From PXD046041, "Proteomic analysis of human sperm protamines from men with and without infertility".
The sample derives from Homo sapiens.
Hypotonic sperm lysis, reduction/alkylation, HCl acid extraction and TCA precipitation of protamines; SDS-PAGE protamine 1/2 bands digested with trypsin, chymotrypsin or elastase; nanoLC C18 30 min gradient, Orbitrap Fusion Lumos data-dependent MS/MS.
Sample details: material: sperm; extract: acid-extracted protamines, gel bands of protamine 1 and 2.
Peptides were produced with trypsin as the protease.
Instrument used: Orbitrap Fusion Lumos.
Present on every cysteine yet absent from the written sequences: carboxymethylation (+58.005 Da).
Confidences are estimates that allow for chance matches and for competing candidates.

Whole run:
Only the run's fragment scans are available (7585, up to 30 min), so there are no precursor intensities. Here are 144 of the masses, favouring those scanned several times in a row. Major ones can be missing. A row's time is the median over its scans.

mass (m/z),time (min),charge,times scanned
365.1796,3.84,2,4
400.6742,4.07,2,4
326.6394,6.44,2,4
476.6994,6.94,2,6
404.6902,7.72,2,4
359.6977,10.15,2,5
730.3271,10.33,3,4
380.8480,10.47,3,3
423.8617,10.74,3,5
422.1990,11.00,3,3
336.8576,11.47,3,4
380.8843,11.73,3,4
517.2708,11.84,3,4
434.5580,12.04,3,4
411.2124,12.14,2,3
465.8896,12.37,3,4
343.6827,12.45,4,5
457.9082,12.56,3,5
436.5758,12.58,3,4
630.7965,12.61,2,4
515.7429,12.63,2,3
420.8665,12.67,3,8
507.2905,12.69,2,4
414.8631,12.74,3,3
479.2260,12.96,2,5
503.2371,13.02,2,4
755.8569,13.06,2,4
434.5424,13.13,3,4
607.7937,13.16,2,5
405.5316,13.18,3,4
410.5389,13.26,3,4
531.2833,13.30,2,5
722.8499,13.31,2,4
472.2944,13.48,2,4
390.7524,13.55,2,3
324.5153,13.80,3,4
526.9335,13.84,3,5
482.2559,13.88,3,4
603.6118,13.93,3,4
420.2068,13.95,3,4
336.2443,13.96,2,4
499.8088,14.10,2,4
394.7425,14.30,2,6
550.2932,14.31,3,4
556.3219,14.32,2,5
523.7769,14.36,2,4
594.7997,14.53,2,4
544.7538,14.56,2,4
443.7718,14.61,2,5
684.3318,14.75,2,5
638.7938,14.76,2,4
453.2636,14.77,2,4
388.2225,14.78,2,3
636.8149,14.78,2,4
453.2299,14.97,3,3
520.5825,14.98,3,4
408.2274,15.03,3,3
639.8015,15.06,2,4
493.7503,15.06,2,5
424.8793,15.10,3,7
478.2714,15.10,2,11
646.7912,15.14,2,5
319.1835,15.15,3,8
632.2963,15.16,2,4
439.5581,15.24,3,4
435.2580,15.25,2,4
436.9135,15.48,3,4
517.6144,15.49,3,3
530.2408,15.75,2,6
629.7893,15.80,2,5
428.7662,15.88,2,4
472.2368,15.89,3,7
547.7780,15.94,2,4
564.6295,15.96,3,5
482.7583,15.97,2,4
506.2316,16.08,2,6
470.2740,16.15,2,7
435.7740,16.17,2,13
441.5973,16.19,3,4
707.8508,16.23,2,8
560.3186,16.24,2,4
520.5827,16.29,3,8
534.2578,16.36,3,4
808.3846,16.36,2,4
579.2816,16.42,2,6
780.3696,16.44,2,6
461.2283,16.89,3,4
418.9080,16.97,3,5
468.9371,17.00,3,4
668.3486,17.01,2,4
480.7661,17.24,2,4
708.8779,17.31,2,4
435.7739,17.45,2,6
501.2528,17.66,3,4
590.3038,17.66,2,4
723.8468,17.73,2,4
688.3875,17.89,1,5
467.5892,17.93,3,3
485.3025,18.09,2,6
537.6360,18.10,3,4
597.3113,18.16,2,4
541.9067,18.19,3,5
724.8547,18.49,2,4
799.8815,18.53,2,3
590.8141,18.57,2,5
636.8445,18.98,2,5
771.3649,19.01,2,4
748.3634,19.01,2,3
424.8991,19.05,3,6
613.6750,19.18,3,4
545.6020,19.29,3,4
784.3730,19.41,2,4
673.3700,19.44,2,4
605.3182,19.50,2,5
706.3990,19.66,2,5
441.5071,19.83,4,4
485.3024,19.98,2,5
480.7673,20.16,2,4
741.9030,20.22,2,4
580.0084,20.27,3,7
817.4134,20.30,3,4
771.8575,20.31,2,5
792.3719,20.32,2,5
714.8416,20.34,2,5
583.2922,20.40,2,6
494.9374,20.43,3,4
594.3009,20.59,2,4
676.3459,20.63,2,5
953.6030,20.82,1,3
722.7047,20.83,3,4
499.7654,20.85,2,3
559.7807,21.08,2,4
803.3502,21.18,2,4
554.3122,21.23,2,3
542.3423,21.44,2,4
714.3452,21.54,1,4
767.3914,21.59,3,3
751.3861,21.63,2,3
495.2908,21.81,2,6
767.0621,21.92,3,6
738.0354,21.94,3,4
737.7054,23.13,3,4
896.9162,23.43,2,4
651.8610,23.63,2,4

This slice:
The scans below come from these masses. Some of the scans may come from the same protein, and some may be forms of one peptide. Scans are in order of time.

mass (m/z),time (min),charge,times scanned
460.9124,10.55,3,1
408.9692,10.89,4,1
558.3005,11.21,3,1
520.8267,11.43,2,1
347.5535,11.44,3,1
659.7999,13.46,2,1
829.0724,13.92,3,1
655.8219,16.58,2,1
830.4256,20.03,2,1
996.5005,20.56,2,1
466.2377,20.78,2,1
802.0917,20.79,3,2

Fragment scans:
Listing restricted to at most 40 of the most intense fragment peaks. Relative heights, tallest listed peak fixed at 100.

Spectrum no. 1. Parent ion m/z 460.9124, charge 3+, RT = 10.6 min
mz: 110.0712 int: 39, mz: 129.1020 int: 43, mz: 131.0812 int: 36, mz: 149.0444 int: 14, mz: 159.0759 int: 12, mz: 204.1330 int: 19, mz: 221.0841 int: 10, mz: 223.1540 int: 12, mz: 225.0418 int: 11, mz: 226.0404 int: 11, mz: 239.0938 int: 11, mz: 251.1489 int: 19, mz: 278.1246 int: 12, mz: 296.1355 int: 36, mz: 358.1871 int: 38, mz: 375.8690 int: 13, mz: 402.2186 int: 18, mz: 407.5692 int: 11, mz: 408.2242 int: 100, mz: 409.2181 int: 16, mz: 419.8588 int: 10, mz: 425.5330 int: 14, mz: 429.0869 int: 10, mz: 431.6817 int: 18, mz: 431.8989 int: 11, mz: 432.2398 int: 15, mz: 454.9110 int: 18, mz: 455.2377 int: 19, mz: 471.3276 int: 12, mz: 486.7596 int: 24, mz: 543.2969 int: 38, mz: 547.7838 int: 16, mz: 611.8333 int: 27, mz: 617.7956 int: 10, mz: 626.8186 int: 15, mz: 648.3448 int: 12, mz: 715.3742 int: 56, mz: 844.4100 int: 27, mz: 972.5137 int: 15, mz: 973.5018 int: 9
Matches:
1) SAHIKEPEREGK	99%
Peak assignments:
m/z 110.0712: imm H
m/z 129.1020: y1-H2O
m/z 131.0812: a2
m/z 159.0759: b2
m/z 204.1330: y2
m/z 223.1540: internal HI-CO
m/z 251.1489: internal HI
m/z 278.1246: b3-H2O
m/z 296.1355: b3
m/z 358.1871: y6^2+
m/z 408.2242: y10^3+
m/z 409.2181: b4
m/z 431.8989: y11^3+
m/z 454.9110: prec-H2O^3+
m/z 455.2377: prec-NH3^3+
m/z 486.7596: y8^2+
m/z 543.2969: y9^2+
m/z 611.8333: y10^2+
m/z 648.3448: b6-H2O
m/z 715.3742: y6
m/z 844.4100: y7
m/z 972.5137: y8

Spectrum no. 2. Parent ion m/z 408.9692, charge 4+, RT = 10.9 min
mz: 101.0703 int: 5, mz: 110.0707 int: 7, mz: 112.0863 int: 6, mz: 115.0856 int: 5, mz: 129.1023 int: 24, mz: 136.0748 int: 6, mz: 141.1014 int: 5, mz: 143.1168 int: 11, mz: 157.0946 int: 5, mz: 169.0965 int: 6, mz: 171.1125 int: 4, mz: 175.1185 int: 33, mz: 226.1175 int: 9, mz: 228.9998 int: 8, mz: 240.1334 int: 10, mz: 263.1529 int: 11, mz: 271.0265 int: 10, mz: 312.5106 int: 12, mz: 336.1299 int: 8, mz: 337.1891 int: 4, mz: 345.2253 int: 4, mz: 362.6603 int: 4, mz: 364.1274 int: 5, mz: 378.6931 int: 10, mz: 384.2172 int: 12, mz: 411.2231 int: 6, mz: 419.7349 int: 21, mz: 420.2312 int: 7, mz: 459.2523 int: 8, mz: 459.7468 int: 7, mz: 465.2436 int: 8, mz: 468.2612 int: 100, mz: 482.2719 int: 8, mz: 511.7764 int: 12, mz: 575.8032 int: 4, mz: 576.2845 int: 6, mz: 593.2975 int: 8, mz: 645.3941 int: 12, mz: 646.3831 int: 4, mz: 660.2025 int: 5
Matches:
1) EKPQQSPAIEHGRR	99%
Peak assignments:
m/z 101.0703: imm Q
m/z 110.0707: imm H
m/z 112.0863: imm R-NH3
m/z 169.0965: b3-H2O^2+
m/z 175.1185: y1
m/z 226.1175: internal PQ
m/z 240.1334: b2-H2O
m/z 263.1529: y4^2+
m/z 312.5106: y8^3+
m/z 337.1891: b3-H2O
m/z 384.2172: y6^2+
m/z 411.2231: y7-NH3^2+
m/z 419.7349: y7^2+
m/z 459.7468: y8-NH3^2+
m/z 465.2436: b4-H2O
m/z 468.2612: y8^2+
m/z 482.2719: internal KPQQ
m/z 511.7764: y9^2+
m/z 575.8032: y10^2+
m/z 593.2975: b5-H2O

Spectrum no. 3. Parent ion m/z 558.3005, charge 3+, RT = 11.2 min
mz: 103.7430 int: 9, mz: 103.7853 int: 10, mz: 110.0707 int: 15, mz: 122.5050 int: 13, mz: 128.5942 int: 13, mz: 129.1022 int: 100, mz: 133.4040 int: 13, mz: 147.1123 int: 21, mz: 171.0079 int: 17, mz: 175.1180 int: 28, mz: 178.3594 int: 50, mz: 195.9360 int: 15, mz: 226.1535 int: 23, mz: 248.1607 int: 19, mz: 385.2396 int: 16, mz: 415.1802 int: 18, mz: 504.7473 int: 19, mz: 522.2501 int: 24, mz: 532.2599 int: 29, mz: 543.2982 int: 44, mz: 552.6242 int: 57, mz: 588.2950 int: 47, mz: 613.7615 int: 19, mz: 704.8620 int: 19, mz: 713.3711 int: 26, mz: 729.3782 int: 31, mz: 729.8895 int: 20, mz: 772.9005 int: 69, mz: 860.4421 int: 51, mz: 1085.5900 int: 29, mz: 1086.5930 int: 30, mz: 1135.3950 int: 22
Matches:
1) KSESGVPKGQEAQVTK	90%
Peak assignments:
m/z 129.1022: y1-H2O
m/z 147.1123: y1
m/z 226.1535: internal PK
m/z 248.1607: y2
m/z 415.1802: b4-NH3
m/z 543.2982: y10^2+
m/z 552.6242: prec-NH3^3+
m/z 588.2950: b6
m/z 704.8620: b14-NH3^2+
m/z 713.3711: b14^2+
m/z 729.3782: y14^2+
m/z 772.9005: y15^2+
m/z 860.4421: y8
m/z 1085.5900: y10
m/z 1086.5930: y10 13C

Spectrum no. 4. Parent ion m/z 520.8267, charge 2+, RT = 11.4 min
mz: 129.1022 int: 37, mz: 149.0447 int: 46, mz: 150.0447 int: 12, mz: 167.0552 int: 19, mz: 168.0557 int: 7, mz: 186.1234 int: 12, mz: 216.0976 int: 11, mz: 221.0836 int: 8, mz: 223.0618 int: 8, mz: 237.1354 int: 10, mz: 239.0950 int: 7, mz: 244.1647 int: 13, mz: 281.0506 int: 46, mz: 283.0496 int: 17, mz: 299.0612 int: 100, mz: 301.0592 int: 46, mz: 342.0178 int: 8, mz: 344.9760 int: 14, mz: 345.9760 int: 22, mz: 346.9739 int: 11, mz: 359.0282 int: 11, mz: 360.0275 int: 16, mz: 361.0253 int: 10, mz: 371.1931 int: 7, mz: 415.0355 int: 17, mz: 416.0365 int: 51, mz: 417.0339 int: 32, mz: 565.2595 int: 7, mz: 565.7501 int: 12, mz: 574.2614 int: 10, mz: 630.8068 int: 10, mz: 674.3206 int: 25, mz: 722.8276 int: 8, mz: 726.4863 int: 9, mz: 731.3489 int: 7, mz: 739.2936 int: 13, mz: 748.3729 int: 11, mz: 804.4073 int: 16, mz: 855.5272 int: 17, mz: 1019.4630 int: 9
Matches:
1) GKEIQLKPK	90%
Peak assignments:
m/z 129.1022: y1-H2O
m/z 186.1234: b2
m/z 244.1647: y2
m/z 726.4863: y6
m/z 855.5272: y7

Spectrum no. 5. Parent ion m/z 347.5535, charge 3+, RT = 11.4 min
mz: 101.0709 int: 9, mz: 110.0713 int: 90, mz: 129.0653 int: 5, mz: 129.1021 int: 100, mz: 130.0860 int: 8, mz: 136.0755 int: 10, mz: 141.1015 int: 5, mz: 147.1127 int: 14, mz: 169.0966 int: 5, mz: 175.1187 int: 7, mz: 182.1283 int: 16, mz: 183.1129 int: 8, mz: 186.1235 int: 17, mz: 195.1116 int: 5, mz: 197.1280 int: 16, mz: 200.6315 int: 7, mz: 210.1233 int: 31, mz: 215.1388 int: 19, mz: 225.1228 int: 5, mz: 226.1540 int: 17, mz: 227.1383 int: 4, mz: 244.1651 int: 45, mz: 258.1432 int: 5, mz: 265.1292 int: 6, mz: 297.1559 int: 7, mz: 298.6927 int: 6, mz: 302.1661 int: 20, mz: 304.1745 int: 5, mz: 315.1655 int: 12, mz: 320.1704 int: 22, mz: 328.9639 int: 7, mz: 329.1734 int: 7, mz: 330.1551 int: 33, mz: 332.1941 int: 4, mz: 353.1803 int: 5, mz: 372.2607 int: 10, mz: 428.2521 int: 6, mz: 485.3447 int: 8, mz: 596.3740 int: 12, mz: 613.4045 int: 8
Matches:
1) GKEIQLKPK	99%
Peak assignments:
m/z 101.0709: imm Q
m/z 129.1021: y1-H2O
m/z 130.0860: y1-NH3
m/z 147.1127: y1
m/z 169.0966: b2-NH3
m/z 186.1235: b2
m/z 226.1540: y2-H2O
m/z 227.1383: y2-NH3
m/z 244.1651: y2
m/z 297.1559: b3-H2O
m/z 298.6927: y5-NH3^2+
m/z 315.1655: b3
m/z 372.2607: y3
m/z 428.2521: b4
m/z 485.3447: y4
m/z 596.3740: y5-NH3
m/z 613.4045: y5

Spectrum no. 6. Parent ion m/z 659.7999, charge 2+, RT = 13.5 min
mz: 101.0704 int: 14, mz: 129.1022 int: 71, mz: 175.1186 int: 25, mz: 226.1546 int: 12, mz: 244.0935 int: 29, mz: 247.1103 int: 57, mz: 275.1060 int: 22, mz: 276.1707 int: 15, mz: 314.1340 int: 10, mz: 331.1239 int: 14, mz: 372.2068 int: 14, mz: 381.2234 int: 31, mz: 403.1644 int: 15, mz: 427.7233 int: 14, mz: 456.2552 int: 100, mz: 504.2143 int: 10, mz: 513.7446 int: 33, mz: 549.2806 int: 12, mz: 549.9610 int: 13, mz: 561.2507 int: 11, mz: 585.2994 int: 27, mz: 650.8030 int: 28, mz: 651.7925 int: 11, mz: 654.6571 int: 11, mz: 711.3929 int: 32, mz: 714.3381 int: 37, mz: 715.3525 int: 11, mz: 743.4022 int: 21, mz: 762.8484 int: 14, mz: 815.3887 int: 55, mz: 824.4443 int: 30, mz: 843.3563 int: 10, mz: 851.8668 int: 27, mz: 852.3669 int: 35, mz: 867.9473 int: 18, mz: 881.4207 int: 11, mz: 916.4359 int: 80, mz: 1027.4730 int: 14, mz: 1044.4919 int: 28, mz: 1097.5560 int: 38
Matches:
1) CLQTTEEPPSR	99%
Peak assignments:
m/z 101.0704: imm Q
m/z 175.1186: y1
m/z 247.1103: a2
m/z 275.1060: b2
m/z 403.1644: b3
m/z 456.2552: y4
m/z 504.2143: b4
m/z 513.7446: y9-H2O^2+
m/z 585.2994: y5
m/z 714.3381: y6
m/z 815.3887: y7
m/z 916.4359: y8
m/z 1027.4730: y9-NH3
m/z 1044.4919: y9

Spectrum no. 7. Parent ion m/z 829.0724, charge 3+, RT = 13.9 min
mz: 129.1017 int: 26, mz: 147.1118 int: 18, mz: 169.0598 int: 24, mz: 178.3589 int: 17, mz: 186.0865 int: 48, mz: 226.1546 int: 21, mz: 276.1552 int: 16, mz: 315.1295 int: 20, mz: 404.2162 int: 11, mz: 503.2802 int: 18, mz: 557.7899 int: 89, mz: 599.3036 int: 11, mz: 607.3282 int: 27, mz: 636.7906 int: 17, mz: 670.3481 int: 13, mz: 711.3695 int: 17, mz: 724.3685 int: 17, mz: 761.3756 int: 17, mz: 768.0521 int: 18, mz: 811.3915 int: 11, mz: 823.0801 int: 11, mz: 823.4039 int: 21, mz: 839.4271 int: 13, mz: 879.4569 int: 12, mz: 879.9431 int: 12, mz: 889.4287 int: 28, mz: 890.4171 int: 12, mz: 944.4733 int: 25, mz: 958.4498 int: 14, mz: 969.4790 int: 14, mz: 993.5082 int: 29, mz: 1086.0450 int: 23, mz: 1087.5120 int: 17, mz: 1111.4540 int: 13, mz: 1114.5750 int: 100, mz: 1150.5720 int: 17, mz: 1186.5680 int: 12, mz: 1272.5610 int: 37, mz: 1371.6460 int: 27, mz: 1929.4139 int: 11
Matches:
1) GQEGQVEKTEADVPKEQEVQEK	99%
Peak assignments:
m/z 129.1017: y1-H2O
m/z 147.1118: y1
m/z 169.0598: b2-NH3
m/z 186.0865: b2
m/z 226.1546: internal PK
m/z 276.1552: y2
m/z 315.1295: b3
m/z 404.2162: y3
m/z 503.2802: y4
m/z 557.7899: y9^2+
m/z 607.3282: y10^2+
m/z 636.7906: b12^2+
m/z 711.3695: internal PKEQEV
m/z 724.3685: y19^3+
m/z 823.0801: prec-H2O^3+
m/z 823.4039: prec-NH3^3+
m/z 879.4569: y15^2+
m/z 889.4287: y7
m/z 993.5082: y17^2+
m/z 1086.0450: y19^2+
m/z 1114.5750: y9
m/z 1150.5720: y20^2+
m/z 1272.5610: b12
m/z 1371.6460: b13

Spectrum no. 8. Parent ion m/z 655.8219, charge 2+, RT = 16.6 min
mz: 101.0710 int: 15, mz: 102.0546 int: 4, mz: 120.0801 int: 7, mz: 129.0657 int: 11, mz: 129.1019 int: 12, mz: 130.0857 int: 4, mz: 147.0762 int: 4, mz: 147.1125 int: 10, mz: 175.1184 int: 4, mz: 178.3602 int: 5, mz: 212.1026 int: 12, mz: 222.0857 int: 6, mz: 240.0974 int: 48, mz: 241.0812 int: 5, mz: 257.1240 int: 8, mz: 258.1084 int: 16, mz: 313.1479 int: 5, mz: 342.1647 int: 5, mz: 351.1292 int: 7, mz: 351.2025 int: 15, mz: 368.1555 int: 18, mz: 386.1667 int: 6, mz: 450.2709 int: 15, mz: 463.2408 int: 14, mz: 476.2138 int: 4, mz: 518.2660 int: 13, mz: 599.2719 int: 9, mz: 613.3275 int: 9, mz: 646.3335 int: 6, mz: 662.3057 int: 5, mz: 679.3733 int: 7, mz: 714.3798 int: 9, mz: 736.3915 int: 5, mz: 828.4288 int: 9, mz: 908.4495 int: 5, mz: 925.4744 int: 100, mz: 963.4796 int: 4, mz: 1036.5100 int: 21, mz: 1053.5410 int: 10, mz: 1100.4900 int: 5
Matches:
1) EQQPNTYVGFK	99%
Peak assignments:
m/z 101.0710: imm Q
m/z 102.0546: a1
m/z 120.0801: imm F
m/z 129.1019: y1-H2O
m/z 130.0857: y1-NH3
m/z 147.1125: y1
m/z 212.1026: internal PN
m/z 240.0974: b2-H2O
m/z 241.0812: b2-NH3
m/z 257.1240: internal QQ
m/z 258.1084: b2
m/z 313.1479: internal PNT
m/z 351.2025: y3
m/z 368.1555: b3-H2O
m/z 386.1667: b3
m/z 450.2709: y4
m/z 463.2408: y8^2+
m/z 476.2138: internal PNTY
m/z 518.2660: y9-H2O^2+
m/z 613.3275: y5
m/z 714.3798: y6
m/z 828.4288: y7
m/z 908.4495: y8-NH3
m/z 925.4744: y8
m/z 1036.5100: y9-NH3
m/z 1053.5410: y9

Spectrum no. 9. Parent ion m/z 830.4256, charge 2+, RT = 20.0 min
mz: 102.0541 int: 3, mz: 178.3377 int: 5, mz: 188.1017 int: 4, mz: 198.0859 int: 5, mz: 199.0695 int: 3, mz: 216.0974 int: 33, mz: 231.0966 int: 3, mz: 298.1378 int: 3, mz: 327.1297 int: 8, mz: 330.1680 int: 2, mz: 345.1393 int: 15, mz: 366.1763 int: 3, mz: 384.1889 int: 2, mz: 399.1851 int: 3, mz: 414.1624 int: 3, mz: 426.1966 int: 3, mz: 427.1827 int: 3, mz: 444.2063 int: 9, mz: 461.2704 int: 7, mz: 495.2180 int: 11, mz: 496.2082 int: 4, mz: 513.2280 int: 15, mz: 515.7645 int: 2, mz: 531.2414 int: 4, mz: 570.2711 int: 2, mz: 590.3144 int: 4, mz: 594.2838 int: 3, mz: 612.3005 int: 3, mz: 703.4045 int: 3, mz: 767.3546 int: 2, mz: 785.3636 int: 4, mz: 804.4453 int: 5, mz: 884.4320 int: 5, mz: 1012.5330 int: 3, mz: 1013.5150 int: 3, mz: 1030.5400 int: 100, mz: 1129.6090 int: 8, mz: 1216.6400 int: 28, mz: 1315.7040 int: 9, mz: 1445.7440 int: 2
Matches:
1) NTEVSVPETLESQVK	99%
Peak assignments:
m/z 102.0541: imm E
m/z 188.1017: a2
m/z 198.0859: b2-H2O
m/z 199.0695: b2-NH3
m/z 216.0974: b2
m/z 231.0966: internal TE
m/z 327.1297: b3-H2O
m/z 330.1680: internal TEV
m/z 345.1393: b3
m/z 426.1966: b4-H2O
m/z 427.1827: b4-NH3
m/z 444.2063: b4
m/z 461.2704: y4
m/z 513.2280: b5-H2O
m/z 531.2414: b5
m/z 590.3144: y5
m/z 612.3005: b6-H2O
m/z 703.4045: y6
m/z 804.4453: y7
m/z 1012.5330: y9-H2O
m/z 1013.5150: y9-NH3
m/z 1030.5400: y9
m/z 1129.6090: y10
m/z 1216.6400: y11
m/z 1315.7040: y12

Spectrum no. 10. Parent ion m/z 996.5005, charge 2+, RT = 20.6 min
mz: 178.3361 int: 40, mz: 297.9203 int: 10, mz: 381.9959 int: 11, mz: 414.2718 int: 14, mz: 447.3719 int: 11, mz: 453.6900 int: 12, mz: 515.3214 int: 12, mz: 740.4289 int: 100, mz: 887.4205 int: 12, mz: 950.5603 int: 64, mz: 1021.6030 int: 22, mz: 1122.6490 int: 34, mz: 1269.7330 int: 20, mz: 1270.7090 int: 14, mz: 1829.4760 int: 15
Matches:
1) TAGAM(ox)M(ox)QFTAPIPGATGPIK	90%
Peak assignments:
m/z 414.2718: y4
m/z 515.3214: y5
m/z 740.4289: y8
m/z 950.5603: y10
m/z 1021.6030: y11
m/z 1122.6490: y12
m/z 1269.7330: y13

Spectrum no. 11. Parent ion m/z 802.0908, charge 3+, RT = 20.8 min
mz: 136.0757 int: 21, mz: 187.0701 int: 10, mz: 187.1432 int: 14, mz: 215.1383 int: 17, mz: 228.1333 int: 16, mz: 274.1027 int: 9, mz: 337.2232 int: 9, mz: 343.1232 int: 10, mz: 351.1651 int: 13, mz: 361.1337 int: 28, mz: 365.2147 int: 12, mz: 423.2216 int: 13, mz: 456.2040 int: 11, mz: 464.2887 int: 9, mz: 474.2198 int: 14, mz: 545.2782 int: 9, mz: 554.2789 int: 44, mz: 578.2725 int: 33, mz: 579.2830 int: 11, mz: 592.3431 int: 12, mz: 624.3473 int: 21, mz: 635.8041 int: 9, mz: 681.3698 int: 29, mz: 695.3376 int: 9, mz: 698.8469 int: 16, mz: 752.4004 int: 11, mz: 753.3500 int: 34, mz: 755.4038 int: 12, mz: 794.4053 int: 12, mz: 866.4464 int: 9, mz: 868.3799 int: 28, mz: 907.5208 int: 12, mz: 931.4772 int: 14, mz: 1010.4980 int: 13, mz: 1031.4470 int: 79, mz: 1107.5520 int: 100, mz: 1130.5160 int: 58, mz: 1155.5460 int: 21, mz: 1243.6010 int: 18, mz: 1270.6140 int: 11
Matches:
1) TIVQTPGPIVQYPGSNAGPPSAPR	90%
Peak assignments:
m/z 136.0757: imm Y
m/z 187.1432: a2
m/z 215.1383: b2
m/z 228.1333: internal VQ
m/z 365.2147: internal PGPI
m/z 464.2887: internal PGPIV
m/z 545.2782: y12-H2O^2+
m/z 554.2789: y12^2+
m/z 592.3431: internal PGPIVQ
m/z 624.3473: y6
m/z 635.8041: y13^2+
m/z 681.3698: y7
m/z 752.4004: y8
m/z 866.4464: y9
m/z 907.5208: b9
m/z 931.4772: y19^2+
m/z 1010.4980: y11
m/z 1107.5520: y12
m/z 1270.6140: y13

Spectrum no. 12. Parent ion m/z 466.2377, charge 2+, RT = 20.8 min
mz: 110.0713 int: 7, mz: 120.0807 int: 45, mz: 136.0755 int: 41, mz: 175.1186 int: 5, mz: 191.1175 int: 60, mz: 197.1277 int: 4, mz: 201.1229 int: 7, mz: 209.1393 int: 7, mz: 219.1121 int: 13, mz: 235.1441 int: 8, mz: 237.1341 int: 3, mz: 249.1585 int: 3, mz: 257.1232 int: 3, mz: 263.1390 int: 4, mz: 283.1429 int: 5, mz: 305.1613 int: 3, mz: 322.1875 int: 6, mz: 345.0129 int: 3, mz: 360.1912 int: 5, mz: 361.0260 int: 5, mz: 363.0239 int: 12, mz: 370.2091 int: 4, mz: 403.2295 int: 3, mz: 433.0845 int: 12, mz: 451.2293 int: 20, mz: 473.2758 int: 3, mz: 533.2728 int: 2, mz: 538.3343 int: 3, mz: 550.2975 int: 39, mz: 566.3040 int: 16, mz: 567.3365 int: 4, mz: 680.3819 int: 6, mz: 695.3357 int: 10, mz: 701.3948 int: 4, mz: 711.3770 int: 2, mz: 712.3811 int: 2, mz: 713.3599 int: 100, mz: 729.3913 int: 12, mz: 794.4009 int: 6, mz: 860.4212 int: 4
Matches:
1) AFYVERF	99%
Peak assignments:
m/z 120.0807: imm F
m/z 136.0755: imm Y
m/z 191.1175: a2
m/z 219.1121: b2
m/z 235.1441: internal YV-CO
m/z 263.1390: internal YV
m/z 305.1613: y2-NH3
m/z 322.1875: y2
m/z 451.2293: y3
m/z 533.2728: y4-NH3
m/z 550.2975: y4
m/z 713.3599: y5
m/z 860.4212: y6

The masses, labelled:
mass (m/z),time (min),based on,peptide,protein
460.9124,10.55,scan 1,SAHIKEPEREGK,TSBP1
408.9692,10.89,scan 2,EKPQQSPAIEHGRR,MLF1
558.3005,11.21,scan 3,KSESGVPKGQEAQVTK,TSBP1
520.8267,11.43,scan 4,GKEIQLKPK,HMGB4
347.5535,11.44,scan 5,GKEIQLKPK,HMGB4
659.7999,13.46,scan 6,CLQTTEEPPSR,TSBP1
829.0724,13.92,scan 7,GQEGQVEKTEADVPKEQEVQEK,TSBP1
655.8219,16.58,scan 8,EQQPNTYVGFK,HMGB4
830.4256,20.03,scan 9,NTEVSVPETLESQVK,TSBP1
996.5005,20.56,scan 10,TAGAM(ox)M(ox)QFTAPIPGATGPIK,TSBP1
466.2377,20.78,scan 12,AFYVERF,CFAP141
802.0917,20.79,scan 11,TIVQTPGPIVQYPGSNAGPPSAPR,TSBP1

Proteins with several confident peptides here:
- Scans 1, 3, 6, 7, 9, 10 and 11: 7 peptides of Testis-expressed basic protein 1 (TSBP1, Q5SRN2). These scans cover residues 121-151, 156-179, 268-279, 340-355, 423-444 and 460-474 of its 563 residues.
- Scans 4, 5 and 8: 2 peptides of High mobility group protein B4 (HMGB4, Q8WW32). These scans cover residues 2-10 and 29-39 of its 186 residues.